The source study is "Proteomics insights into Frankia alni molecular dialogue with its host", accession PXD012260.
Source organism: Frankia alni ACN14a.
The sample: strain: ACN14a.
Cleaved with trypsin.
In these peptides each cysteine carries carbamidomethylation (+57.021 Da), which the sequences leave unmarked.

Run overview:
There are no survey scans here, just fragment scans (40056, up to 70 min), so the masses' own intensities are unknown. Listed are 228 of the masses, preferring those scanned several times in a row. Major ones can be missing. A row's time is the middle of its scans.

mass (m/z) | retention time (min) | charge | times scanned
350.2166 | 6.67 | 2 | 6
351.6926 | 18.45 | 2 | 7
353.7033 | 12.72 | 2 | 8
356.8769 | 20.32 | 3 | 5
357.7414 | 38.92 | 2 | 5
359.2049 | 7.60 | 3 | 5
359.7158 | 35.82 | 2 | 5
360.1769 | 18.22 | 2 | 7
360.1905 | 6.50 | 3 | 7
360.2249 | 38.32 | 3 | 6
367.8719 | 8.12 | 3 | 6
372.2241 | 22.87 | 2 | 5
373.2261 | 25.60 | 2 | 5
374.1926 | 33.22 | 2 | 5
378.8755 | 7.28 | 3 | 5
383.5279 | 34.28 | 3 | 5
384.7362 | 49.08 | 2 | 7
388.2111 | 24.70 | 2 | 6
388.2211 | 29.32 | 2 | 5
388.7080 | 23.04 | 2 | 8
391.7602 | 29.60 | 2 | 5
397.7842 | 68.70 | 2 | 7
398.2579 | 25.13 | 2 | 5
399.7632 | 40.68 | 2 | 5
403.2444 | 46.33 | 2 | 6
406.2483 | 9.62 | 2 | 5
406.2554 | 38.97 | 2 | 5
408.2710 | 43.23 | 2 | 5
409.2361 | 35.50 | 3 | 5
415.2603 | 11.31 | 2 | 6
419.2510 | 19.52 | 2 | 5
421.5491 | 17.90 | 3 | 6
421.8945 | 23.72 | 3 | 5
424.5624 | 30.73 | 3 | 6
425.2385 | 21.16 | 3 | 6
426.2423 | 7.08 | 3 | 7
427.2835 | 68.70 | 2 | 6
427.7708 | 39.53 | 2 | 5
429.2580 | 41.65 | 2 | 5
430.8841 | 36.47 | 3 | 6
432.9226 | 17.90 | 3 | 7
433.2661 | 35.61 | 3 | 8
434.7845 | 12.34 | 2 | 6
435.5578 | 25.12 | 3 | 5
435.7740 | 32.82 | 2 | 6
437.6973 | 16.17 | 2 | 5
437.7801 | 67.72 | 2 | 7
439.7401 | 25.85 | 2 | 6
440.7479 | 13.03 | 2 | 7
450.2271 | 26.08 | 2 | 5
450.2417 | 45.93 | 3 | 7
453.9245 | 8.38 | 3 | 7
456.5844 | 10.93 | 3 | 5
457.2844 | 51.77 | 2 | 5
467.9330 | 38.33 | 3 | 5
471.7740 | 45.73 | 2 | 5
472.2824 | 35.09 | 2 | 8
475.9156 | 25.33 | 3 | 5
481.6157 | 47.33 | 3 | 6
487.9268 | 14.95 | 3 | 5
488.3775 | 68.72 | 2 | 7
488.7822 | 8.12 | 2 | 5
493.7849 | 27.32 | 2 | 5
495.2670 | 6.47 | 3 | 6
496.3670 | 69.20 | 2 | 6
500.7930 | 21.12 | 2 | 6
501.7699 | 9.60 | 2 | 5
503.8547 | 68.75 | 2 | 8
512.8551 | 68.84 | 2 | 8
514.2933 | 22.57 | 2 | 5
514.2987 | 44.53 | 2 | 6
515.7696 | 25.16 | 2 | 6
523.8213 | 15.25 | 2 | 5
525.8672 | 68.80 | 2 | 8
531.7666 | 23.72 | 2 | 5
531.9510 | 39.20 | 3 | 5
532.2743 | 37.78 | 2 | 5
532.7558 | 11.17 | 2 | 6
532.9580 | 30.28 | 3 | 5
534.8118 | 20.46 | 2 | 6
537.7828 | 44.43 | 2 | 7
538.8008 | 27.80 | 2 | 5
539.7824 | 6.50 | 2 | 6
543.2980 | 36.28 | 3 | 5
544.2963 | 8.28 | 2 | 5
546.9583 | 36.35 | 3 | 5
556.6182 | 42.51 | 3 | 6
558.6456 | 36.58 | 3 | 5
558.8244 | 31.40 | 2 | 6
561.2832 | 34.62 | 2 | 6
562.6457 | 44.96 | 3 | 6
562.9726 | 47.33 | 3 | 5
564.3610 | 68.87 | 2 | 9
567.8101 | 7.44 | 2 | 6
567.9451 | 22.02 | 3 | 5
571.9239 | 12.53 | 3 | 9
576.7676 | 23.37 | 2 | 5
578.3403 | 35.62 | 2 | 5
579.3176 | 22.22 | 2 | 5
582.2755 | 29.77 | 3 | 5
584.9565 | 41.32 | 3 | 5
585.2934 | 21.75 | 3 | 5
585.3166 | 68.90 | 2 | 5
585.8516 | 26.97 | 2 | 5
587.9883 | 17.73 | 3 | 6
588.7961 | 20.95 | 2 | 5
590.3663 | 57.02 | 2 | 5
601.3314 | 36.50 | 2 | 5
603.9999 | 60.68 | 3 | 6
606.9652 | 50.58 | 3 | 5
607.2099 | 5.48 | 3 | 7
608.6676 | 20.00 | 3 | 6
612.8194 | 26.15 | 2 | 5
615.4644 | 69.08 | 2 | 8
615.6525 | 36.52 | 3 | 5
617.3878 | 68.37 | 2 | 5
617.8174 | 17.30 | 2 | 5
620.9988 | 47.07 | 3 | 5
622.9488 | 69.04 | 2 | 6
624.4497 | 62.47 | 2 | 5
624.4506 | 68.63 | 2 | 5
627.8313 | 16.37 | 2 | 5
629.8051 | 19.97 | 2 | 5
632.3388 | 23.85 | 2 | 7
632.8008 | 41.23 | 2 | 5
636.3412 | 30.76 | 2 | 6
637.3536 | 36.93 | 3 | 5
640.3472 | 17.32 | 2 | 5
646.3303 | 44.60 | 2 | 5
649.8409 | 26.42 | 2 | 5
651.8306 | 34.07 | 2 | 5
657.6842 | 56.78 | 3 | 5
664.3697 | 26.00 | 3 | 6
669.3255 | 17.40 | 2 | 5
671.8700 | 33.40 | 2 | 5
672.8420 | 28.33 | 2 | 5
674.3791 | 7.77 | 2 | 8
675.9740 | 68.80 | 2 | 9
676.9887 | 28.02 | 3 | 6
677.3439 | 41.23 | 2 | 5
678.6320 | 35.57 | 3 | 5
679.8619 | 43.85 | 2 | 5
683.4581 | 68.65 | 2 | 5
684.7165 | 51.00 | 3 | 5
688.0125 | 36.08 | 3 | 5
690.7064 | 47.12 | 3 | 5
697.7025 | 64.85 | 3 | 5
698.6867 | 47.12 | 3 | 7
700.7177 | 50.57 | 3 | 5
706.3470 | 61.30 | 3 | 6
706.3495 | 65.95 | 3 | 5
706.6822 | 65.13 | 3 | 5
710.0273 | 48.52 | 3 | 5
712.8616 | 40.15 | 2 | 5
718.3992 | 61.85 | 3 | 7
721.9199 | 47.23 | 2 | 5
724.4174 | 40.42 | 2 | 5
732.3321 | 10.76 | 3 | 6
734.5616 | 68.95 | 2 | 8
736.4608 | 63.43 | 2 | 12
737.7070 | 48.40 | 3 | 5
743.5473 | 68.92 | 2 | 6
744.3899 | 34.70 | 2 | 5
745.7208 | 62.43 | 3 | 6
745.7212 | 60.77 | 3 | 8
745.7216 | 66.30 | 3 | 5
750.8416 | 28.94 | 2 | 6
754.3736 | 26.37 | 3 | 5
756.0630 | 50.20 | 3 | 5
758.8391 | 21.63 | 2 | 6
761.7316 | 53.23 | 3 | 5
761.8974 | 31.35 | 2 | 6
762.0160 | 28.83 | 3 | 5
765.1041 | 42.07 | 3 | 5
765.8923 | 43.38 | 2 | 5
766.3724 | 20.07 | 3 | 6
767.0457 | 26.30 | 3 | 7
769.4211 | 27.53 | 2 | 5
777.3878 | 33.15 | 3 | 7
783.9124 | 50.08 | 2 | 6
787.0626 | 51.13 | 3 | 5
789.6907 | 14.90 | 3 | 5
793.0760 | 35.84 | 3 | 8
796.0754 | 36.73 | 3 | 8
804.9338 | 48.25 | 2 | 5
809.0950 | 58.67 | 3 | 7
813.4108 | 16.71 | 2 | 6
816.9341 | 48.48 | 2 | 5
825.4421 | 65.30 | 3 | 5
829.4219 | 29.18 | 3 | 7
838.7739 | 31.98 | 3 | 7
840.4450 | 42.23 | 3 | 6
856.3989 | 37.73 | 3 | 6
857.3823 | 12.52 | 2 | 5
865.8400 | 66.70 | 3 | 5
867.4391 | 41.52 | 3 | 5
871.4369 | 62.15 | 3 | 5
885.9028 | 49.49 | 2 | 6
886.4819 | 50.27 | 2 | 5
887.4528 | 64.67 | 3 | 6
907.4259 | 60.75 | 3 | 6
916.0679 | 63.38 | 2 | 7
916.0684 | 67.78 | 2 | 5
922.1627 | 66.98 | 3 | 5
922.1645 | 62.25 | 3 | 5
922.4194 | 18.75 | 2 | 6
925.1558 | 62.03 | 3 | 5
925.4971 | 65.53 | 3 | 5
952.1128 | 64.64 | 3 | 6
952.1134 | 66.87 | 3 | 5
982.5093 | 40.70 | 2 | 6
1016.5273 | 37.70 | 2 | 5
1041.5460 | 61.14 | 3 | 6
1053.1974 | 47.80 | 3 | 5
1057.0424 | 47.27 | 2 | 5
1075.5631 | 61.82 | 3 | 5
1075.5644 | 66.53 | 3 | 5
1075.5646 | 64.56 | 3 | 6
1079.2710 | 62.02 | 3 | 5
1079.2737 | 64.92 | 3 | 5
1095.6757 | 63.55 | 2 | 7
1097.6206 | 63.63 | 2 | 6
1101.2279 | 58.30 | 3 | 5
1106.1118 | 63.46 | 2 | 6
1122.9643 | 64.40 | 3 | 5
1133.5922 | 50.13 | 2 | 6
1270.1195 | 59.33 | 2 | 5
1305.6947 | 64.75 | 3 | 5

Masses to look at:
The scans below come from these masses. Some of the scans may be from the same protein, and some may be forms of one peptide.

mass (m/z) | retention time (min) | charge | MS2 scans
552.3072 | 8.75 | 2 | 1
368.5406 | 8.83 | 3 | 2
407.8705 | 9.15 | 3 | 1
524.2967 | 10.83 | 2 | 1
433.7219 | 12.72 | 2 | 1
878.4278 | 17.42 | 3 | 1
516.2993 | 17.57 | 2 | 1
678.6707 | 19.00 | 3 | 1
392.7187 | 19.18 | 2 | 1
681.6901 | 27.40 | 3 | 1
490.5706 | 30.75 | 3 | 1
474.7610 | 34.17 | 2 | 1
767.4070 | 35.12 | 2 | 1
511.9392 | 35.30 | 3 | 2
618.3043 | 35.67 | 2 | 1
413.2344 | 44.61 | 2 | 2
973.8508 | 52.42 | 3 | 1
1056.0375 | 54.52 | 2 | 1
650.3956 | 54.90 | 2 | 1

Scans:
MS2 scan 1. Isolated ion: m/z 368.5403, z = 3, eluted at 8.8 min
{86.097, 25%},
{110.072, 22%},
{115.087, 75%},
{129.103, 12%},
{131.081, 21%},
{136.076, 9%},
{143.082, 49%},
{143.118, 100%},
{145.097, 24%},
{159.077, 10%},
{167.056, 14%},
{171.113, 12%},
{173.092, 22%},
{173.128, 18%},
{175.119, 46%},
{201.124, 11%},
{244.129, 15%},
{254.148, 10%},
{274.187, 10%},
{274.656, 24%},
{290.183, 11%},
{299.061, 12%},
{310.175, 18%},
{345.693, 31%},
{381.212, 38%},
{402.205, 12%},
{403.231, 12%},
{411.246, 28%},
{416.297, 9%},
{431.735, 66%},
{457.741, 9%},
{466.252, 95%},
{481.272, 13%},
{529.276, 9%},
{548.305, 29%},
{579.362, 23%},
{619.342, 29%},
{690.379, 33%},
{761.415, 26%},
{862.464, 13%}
Peak assignments:
y1 +R: 175.12
y2 +V: 274.19
y3 +H: 411.25
y4 +H: 548.31
y4++: 274.66
y5 +A: 619.34
y5++: 310.18
y6 +A: 690.38
y6++: 345.69
y7 +A: 761.42
y7++: 381.21
y8 +T: 862.46
y8++: 431.74
y9++ +V: 481.27
b2 +AA: 143.08
a2: 115.09
int. AV-CO: 143.12
int. TA-CO: 145.10
int. AV: 171.11
int. TA: 173.09
int. VT-CO: 173.13
int. VT: 201.12
int. TAA: 244.13
immonium H: 110.07
Possible identities: {"AAVTAAAHHVR": "99%"}

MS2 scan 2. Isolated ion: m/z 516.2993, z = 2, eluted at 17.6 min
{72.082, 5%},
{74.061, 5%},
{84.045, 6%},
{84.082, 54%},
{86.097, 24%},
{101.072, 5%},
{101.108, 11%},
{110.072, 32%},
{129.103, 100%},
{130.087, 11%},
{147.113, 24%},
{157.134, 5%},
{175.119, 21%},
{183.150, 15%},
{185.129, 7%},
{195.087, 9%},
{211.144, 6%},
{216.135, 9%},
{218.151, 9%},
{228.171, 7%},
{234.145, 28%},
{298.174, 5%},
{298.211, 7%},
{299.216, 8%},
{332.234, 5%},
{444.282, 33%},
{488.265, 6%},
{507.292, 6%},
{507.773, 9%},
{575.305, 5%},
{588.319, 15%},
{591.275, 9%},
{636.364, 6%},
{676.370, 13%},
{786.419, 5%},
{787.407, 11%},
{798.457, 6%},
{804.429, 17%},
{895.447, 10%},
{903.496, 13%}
Peak assignments:
y1 +K: 147.11
y2 +S: 234.15
y4 +PL: 444.28
y6 +TM: 676.37
y7 +Q: 804.43
y8 +V: 903.50
b2 +KV: 228.17
b5 +QTM: 588.32
b7 +PL: 798.46
y1-H2O: 129.10
y1-NH3: 130.09
y2-H2O: 216.14
y7-H2O: 786.42
y7-NH3: 787.41
b2-NH3: 211.14
a1: 101.11
precursor-H2O++: 507.29
immonium V: 72.08
immonium T: 74.06
immonium Q-NH3: 84.05
immonium K-NH3: 84.08
immonium L/I: 86.10
immonium Q: 101.07
Possible identities: {"KVQTMPLSK": "99%"}

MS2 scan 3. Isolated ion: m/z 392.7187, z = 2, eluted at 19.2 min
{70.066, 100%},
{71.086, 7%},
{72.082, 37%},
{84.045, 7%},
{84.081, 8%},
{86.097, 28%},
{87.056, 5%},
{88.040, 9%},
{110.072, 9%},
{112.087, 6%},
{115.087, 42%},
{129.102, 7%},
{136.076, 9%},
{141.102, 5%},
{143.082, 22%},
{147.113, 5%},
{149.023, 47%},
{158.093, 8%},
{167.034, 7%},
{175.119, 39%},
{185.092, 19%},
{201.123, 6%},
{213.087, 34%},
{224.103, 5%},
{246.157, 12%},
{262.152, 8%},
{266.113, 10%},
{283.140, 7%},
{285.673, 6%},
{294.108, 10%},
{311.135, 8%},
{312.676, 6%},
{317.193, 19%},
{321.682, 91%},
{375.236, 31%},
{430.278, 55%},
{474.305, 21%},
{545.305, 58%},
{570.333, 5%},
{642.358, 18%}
Peak assignments:
y1 +R: 175.12
y2 +A: 246.16
y3 +A: 317.19
y4 +L: 430.28
y5 +D: 545.31
y6 +P: 642.36
y6++: 321.68
b2 +AA: 143.08
y1-NH3: 158.09
y6-H2O++: 312.68
a2: 115.09
int. PD-CO: 185.09
int. PD: 213.09
immonium P: 70.07
immonium L/I: 86.10
immonium D: 88.04
immonium R-NH3: 112.09
Possible identities: {"AAPDLAAR": "99%"}

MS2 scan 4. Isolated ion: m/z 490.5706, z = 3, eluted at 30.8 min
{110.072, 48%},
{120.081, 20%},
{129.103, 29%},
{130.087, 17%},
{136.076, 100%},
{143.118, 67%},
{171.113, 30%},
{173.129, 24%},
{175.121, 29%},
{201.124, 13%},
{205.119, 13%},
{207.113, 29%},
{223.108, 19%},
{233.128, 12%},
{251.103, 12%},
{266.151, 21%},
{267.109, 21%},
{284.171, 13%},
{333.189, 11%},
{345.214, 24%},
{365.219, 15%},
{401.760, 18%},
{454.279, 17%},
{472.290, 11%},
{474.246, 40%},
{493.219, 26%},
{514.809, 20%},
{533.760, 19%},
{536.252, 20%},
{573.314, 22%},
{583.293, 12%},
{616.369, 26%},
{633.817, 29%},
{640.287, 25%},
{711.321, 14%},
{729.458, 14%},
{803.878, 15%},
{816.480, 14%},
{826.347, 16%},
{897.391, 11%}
Peak assignments:
y1 +R: 175.12
y3 +AS: 333.19
y4 +C: 493.22
y5 +F: 640.29
y6 +A: 711.32
y7 +D: 826.35
y8 +A: 897.39
b5: 474.25
b6 +V: 573.31
int. APP: 266.15
int. PPAV: 365.22
immonium H: 110.07
immonium F: 120.08
Possible identities: {"HAPPAVADAFCASR": "99%"}

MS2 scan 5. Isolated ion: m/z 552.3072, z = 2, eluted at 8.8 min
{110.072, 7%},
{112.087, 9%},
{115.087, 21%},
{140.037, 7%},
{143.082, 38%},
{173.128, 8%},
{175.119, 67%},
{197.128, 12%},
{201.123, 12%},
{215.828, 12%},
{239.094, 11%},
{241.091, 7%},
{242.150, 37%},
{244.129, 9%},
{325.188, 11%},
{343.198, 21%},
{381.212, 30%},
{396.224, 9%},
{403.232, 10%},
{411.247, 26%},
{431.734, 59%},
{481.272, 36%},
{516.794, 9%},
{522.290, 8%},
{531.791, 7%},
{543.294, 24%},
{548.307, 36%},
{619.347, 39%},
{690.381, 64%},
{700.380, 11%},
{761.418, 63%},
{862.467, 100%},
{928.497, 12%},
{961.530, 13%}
Same neutral mass as scan 1, at another charge and at about the same time. Recurring here: that scan's y4, y5, y6, y7, y7++, y8, y8++ and y9++.
Peak assignments:
y1 +R: 175.12
y3 +HV: 411.25
y4 +H: 548.31
y5 +A: 619.35
y6 +A: 690.38
y7 +A: 761.42
y7++: 381.21
y8 +T: 862.47
y8++: 431.73
y9 +V: 961.53
y9++: 481.27
y10++ +A: 516.79
b2 +AA: 143.08
b3 +V: 242.15
b4 +T: 343.20
b4-H2O: 325.19
b5-H2O: 396.22
a2: 115.09
int. VT-CO: 173.13
int. VT: 201.12
int. TAA: 244.13
immonium H: 110.07
immonium R-NH3: 112.09
Possible identities: {"AAVTAAAHHVR": "99%"}

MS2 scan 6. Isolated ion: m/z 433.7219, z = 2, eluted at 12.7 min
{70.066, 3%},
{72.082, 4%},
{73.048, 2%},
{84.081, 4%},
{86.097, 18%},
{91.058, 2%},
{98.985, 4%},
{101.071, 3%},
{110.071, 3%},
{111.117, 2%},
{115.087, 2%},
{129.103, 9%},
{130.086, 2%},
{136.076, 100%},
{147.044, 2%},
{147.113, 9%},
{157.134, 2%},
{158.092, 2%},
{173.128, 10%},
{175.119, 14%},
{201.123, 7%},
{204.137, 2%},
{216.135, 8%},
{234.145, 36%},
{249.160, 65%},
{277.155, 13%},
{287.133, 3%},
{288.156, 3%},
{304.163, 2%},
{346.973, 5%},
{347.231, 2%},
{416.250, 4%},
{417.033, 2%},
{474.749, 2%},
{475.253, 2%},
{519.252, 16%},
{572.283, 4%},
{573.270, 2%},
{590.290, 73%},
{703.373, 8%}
Peak assignments:
y1 +R: 175.12
y2 +E: 304.16
y4 +SQ: 519.25
y5 +A: 590.29
y6 +L: 703.37
b2 +YL: 277.16
y1-NH3: 158.09
y2-NH3: 287.13
y5-H2O: 572.28
a2: 249.16
immonium L/I: 86.10
immonium Q: 101.07
immonium Y: 136.08
Possible identities: {"YLASQER": "99%"}

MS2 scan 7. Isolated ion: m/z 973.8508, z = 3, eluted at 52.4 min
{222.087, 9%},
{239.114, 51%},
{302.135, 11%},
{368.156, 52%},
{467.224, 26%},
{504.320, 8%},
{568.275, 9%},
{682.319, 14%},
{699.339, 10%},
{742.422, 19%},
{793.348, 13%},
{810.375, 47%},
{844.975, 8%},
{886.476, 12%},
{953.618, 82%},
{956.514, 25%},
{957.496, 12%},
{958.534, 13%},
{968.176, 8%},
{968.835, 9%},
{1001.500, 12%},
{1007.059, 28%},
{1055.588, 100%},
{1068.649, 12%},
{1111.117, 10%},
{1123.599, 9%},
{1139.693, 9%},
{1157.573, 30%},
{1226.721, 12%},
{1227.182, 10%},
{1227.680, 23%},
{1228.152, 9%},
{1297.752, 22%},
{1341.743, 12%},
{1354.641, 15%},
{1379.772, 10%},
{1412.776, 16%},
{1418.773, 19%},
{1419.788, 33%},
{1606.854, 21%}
Peak assignments:
y9: 953.62
y10 +D: 1068.65
y11 +A: 1139.69
y12 +S: 1226.72
y13 +A: 1297.75
y14 +D: 1412.78
y16 +GH: 1606.85
y19++ +PLV: 958.53
y20++ +P: 1007.06
y21++ +P: 1055.59
b2 +TH: 239.11
b3 +E: 368.16
b4 +V: 467.22
b5 +T: 568.28
b6 +N: 682.32
b7 +Q: 810.38
y22-NH3++: 1111.12
b7-NH3: 793.35
precursor-NH3+++: 968.18
int. PPPLV: 504.32
Possible identities: {"THEVTNQPPPLVGHDASADPALLTALVR": "99%"}

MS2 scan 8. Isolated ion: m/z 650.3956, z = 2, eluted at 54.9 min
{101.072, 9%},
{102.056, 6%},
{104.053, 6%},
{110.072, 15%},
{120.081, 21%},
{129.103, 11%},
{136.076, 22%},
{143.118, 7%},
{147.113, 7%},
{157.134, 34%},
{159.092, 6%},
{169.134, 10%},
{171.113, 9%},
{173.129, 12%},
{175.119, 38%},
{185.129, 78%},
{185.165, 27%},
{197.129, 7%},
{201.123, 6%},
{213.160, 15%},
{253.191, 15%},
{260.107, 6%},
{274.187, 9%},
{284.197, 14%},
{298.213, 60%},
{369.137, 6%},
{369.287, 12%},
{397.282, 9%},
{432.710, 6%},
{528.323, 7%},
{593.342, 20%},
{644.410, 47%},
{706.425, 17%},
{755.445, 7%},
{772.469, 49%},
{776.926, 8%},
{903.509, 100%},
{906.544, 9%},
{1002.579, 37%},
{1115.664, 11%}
Peak assignments:
y1 +R: 175.12
y2 +V: 274.19
y6: 644.41
y7 +Q: 772.47
y8 +M: 903.51
y9 +V: 1002.58
y10 +L: 1115.66
b2 +LA: 185.13
b3 +L: 298.21
b4 +V: 397.28
b5 +M: 528.32
y7-NH3: 755.45
a2: 157.13
a4: 369.29
int. SL-CO: 173.13
int. LV-CO: 185.17
int. SL: 201.12
int. LV: 213.16
int. MQ: 260.11
int. ALV: 284.20
immonium Q: 101.07
immonium M: 104.05
Possible identities: {"LALVMQGSLLVR": "99%"}

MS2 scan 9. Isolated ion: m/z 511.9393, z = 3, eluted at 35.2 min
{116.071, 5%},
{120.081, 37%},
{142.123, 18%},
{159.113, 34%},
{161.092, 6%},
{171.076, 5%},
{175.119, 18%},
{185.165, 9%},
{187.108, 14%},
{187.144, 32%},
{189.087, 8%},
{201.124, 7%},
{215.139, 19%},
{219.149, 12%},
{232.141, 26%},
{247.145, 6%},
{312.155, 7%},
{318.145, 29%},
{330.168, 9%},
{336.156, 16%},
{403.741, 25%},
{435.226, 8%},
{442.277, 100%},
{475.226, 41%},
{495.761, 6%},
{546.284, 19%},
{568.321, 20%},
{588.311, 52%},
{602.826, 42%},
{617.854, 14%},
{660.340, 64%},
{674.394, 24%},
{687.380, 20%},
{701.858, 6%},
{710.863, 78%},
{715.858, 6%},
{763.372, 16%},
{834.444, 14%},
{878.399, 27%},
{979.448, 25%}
Peak assignments:
y1 +R: 175.12
y2 +G: 232.14
y4 +PL: 442.28
y8++: 495.76
y9++ +T: 546.28
y10++ +L: 602.83
y11++ +D: 660.34
y12++ +T: 710.86
b2 +IT: 215.14
b3 +D: 330.17
y12-H2O++: 701.86
b3-H2O: 312.16
a2: 187.14
Possible identities: {"ITDLTYNRDPLGR": "99%"}

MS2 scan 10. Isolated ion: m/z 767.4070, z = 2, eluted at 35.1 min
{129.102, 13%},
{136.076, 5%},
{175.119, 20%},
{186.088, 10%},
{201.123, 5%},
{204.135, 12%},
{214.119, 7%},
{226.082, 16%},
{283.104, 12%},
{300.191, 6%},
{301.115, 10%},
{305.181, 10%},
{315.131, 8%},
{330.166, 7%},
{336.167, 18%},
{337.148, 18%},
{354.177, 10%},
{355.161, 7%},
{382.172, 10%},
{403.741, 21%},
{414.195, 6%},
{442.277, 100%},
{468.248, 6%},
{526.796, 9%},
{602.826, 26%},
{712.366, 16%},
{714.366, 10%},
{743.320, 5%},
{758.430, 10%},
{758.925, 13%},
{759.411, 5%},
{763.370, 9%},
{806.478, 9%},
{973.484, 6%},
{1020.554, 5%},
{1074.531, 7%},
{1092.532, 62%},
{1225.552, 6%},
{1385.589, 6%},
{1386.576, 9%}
Same neutral mass as scan 9, in a different charge state and at about the same time. Shared peaks include that scan's b3, y1, y4 and y10++.
Peak assignments:
y1 +R: 175.12
y4 +PLG: 442.28
y10++: 602.83
b3 +ITD: 330.17
b9: 1092.53
y8-NH3: 973.48
b9-H2O: 1074.53
immonium Y: 136.08
Possible identities: {"ITDLTYNRDPLGR": "90%"}
Probably co-isolated: ENGVVNAEVCSQCHPFYTGK/3 at m/z 766.01, with y2 204.14, b3 301.12, y3 305.18, y4 468.25, y6 712.37

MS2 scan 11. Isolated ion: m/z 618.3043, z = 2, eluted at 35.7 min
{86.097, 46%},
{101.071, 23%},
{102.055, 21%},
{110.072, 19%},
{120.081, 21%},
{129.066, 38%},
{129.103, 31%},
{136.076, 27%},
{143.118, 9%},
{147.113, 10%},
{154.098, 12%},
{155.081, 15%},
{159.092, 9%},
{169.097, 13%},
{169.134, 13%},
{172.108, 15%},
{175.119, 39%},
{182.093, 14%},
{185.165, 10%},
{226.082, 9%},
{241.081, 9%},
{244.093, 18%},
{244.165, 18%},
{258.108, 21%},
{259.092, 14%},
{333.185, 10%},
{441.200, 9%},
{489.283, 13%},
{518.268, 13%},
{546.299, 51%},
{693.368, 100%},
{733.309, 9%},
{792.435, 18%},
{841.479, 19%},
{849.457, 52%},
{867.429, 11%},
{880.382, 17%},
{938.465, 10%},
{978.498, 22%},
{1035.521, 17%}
Peak assignments:
y1 +R: 175.12
y3 +SA: 333.19
y5 +GV: 489.28
y6 +G: 546.30
y7 +F: 693.37
y8 +V: 792.44
y9 +G: 849.46
y10 +E: 978.50
b2 +GA: 129.07
b3 +E: 258.11
a2: 101.07
int. EE-H2O: 241.08
int. EE: 259.09
immonium E: 102.06
immonium F: 120.08
Possible identities: {"GAEEGVFGGVSAR": "99%"}

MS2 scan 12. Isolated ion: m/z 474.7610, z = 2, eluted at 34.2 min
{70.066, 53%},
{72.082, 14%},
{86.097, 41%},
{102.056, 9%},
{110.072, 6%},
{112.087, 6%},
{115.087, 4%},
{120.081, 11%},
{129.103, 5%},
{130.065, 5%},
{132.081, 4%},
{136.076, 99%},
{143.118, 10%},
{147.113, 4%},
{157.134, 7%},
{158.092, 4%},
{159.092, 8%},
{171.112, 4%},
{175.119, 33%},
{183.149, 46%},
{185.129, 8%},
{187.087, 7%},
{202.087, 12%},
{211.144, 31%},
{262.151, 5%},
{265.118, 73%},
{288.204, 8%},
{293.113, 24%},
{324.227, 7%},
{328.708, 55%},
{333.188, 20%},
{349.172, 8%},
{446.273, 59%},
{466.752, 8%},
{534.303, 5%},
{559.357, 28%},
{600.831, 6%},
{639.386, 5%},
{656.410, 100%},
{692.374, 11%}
Peak assignments:
y1 +R: 175.12
y2 +S: 262.15
y3 +A: 333.19
y4 +L: 446.27
y5 +L: 559.36
y6 +P: 656.41
y6++: 328.71
b2 +YE: 293.11
y1-NH3: 158.09
y6-NH3: 639.39
a2: 265.12
int. LA-CO: 157.13
int. PL-CO: 183.15
int. LA: 185.13
int. PL: 211.14
int. PLL: 324.23
immonium P: 70.07
immonium L/I: 86.10
immonium E: 102.06
immonium R-NH3: 112.09
immonium Y: 136.08
Possible identities: {"YEPLLASR": "99%"}

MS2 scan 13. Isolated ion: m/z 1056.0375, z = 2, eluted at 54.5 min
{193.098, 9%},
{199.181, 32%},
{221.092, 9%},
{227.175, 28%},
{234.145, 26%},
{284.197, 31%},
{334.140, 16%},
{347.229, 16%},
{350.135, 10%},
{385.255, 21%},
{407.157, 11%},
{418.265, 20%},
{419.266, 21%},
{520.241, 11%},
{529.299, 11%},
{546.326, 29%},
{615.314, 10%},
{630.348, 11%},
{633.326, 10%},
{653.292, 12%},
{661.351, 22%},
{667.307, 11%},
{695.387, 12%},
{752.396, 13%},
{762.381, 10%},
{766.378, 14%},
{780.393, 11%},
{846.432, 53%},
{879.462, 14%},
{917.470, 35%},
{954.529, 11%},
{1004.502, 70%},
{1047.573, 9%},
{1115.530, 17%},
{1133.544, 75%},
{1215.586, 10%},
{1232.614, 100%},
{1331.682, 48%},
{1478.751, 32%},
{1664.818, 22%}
Peak assignments:
y2 +SK: 234.15
y3 +L: 347.23
y4 +A: 418.27
y5 +Q: 546.33
y6 +D: 661.35
y8 +GQ: 846.43
y9 +A: 917.47
y10 +S: 1004.50
y11 +E: 1133.54
y12 +V: 1232.61
y13 +V: 1331.68
y14 +F: 1478.75
y16 +GE: 1664.82
b2 +LL: 227.18
b3 +G: 284.20
b6 +YGE: 633.33
b7 +F: 780.39
b8 +V: 879.46
y5-NH3: 529.30
y11-H2O: 1115.53
y12-NH3: 1215.59
b6-H2O: 615.31
b7-H2O: 762.38
a2: 199.18
a7: 752.40
int. GY-CO: 193.10
int. GY: 221.09
int. GEF: 334.14
int. YGE: 350.14
int. GYGE: 407.16
Possible identities: {"LLGYGEFVVESAGQDQALSK": "99%"}

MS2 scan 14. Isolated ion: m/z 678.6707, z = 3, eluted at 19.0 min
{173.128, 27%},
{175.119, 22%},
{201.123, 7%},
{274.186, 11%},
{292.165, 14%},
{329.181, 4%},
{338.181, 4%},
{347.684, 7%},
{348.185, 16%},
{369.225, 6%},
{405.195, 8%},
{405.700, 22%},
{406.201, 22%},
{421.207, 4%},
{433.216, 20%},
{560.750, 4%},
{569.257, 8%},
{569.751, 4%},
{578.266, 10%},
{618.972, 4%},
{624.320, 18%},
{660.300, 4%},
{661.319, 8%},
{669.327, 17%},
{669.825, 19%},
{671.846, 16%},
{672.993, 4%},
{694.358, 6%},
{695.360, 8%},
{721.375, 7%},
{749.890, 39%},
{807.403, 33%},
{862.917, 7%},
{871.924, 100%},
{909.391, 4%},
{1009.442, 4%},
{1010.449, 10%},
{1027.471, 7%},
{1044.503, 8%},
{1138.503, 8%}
Peak assignments:
y1 +R: 175.12
y5: 433.22
y12: 1044.50
y15++ +AAR: 671.85
y16++ +V: 721.38
y17++ +G: 749.89
y18++ +D: 807.40
y19++ +E: 871.92
y20+++ +K: 624.32
b2 +YK: 292.17
b3 +E: 421.21
b14++: 694.36
y12-NH3: 1027.47
y19-H2O++: 862.92
precursor-NH3+++: 672.99
Possible identities: {"YKEDGVAARPSAAAVDSGGGR": "90%"}

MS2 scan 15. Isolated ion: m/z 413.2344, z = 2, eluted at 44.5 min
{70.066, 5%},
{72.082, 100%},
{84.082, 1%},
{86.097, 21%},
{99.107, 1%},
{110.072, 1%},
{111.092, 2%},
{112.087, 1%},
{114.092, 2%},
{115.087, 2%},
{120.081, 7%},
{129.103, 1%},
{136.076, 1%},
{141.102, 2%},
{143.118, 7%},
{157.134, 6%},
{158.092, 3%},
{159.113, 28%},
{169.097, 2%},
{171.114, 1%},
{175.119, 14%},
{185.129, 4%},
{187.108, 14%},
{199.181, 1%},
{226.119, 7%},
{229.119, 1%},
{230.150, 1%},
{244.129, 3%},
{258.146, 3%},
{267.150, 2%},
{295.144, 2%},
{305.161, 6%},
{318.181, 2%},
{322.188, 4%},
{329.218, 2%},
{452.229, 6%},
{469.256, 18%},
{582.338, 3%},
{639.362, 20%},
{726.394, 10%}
Peak assignments:
y1 +R: 175.12
y2 +F: 322.19
y3 +F: 469.26
y4 +I: 582.34
y5 +G: 639.36
y6 +S: 726.39
b2 +VS: 187.11
b3 +G: 244.13
y1-NH3: 158.09
y2-NH3: 305.16
y3-NH3: 452.23
b2-H2O: 169.10
b3-H2O: 226.12
a2: 159.11
int. GI-CO: 143.12
int. GI: 171.11
int. SGI: 258.15
int. FF-CO: 267.15
int. FF: 295.14
int. GIF: 318.18
immonium V: 72.08
immonium L/I: 86.10
immonium R-NH3: 112.09
immonium F: 120.08
Possible identities: {"VSGIFFR": "99%"}

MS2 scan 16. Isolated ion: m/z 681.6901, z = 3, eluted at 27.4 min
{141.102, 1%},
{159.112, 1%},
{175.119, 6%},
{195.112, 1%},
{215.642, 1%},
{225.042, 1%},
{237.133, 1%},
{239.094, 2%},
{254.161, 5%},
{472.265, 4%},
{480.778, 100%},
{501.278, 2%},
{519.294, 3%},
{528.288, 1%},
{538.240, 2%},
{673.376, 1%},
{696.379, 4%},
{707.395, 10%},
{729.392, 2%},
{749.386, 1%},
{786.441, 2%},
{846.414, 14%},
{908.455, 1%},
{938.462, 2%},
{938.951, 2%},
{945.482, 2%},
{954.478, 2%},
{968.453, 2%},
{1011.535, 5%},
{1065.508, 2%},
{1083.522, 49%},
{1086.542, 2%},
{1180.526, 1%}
Peak assignments:
y1 +R: 175.12
y7: 707.40
y9++ +PR: 480.78
b10: 1083.52
y9-NH3++: 472.27
y13-NH3++: 749.39
b10-H2O: 1065.51
int. HV: 237.13
int. PR: 254.16
Possible identities: {"EGLTGAPWRDPRPGAHVAR": "60%"}

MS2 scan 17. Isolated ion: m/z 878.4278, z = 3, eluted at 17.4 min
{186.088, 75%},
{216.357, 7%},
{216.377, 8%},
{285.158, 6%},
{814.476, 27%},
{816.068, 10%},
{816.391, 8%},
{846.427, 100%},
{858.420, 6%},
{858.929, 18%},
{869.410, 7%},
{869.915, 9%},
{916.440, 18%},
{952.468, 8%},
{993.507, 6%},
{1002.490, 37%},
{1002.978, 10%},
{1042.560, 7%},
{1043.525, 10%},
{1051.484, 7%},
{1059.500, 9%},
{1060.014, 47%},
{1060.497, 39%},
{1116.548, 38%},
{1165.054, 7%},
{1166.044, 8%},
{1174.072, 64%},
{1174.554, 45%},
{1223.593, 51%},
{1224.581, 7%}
Peak assignments: no assignments
Possible identities: unidentified

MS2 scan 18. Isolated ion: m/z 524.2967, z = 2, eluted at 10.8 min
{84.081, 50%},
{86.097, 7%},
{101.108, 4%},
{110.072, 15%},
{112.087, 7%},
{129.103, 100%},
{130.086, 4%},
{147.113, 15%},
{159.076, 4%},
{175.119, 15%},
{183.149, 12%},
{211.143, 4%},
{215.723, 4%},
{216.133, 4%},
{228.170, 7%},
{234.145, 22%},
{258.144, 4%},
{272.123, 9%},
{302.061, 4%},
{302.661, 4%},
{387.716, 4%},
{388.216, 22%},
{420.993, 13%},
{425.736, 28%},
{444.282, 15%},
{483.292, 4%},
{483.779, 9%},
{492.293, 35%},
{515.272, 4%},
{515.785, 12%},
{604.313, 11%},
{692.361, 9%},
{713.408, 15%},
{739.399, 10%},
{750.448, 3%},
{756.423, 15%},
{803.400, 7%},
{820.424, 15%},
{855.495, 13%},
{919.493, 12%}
Compared with scan 2, this peptide measures about 15.99 Da heavier. Shared peaks include scan 2's b2, y1, y2 and y4. Moved by the same mass: that scan's b5 to 604.31, y6 to 692.36, y7 to 820.42, y8 to 919.49.
Peak assignments:
y1 +K: 147.11
y2 +S: 234.15
y4 +PL: 444.28
y6 +TM(ox): 692.36
y7 +Q: 820.42
y8 +V: 919.49
b2 +KV: 228.17
b5 +QTM(ox): 604.31
b5++: 302.66
y1-H2O: 129.10
y1-NH3: 130.09
y2-H2O: 216.13
y7-CH4SO: 756.42
y7-NH3: 803.40
y8-CH4SO: 855.50
b2-NH3: 211.14
b7-CH4SO: 750.45
a1: 101.11
precursor-NH3++: 515.79
immonium K-NH3: 84.08
immonium L/I: 86.10
Possible identities: {"KVQTM(ox)PLSK": "99%"}

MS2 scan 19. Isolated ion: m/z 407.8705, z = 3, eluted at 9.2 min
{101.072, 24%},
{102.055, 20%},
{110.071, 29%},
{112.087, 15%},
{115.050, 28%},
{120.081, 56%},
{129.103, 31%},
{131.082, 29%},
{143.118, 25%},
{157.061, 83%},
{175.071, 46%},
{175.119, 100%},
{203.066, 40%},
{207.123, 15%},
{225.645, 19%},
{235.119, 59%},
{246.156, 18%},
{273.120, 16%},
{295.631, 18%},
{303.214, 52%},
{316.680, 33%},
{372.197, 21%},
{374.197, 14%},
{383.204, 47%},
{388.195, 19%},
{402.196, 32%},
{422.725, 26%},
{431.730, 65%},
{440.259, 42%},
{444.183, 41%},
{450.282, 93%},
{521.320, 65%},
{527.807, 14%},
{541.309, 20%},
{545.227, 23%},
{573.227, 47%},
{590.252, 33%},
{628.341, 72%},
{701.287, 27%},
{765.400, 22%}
Peak assignments:
y1 +R: 175.12
y2 +K: 303.21
y3 +F: 450.28
y3++: 225.65
y4 +A: 521.32
b4: 444.18
b5 +E: 573.23
b6 +Q: 701.29
y5-NH3++: 316.68
precursor-NH3+++: 402.20
immonium Q: 101.07
immonium E: 102.06
immonium R-NH3: 112.09
immonium F: 120.08
Possible identities: {"GDRDEQAFKR": "99%"}
Probably co-isolated: SDSAPHSTPAPR/3 at m/z 408.20, with b2 203.07, y4 440.26, y5 541.31, y6 628.34, y7 765.40

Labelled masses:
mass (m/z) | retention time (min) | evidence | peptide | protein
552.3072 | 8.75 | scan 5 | AAVTAAAHHVR | aidB
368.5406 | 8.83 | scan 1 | AAVTAAAHHVR | aidB
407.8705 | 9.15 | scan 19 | GDRDEQAFKR | aidB
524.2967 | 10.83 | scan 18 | KVQTM(ox)PLSK | YdbS-like PH domain-containing protein (Q0RP62)
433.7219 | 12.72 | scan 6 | YLASQER | YdbS-like PH domain-containing protein (Q0RP62)
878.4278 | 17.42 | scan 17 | unassigned | -
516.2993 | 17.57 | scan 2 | KVQTMPLSK | YdbS-like PH domain-containing protein (Q0RP62)
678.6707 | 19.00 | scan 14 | YKEDGVAARPSAAAVDSGGGR | relA1
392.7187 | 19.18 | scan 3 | AAPDLAAR | aidB
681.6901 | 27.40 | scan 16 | EGLTGAPWRDPRPGAHVAR (uncertain) | aidB, if the peptide is right
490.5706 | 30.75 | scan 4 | HAPPAVADAFCASR | aidB
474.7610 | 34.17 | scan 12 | YEPLLASR | aidB
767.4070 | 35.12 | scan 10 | ITDLTYNRDPLGR | YdbS-like PH domain-containing protein (Q0RP62)
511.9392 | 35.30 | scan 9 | ITDLTYNRDPLGR | YdbS-like PH domain-containing protein (Q0RP62)
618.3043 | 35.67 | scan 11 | GAEEGVFGGVSAR | Phospholipase D-like domain-containing protein (Q0RHS9)
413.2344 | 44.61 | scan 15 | VSGIFFR | YdbS-like PH domain-containing protein (Q0RP62)
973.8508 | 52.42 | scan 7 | THEVTNQPPPLVGHDASADPALLTALVR | aidB
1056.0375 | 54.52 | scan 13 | LLGYGEFVVESAGQDQALSK | YdbS-like PH domain-containing protein (Q0RP62)
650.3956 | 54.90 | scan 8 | LALVMQGSLLVR | aidB

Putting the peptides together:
- Scans 1, 3, 4, 5, 7, 8, 12 and 19: 7 peptides of Acyl-CoA dehydrogenase (Flavoprotein), adaptive response (Transcription activated by Ada) (aidB, Q0RSL7). These scans cover residues 21-48, 161-176, 325-335, 381-390 and 506-531 of its 580 residues. Scan 16 may belong here too.
- Scans 2, 6, 9, 10, 13, 15 and 18: 5 peptides of YdbS-like PH domain-containing protein (FRAAL2022, Q0RP62). These scans cover residues 15-21 and 101-149 of its 178 residues.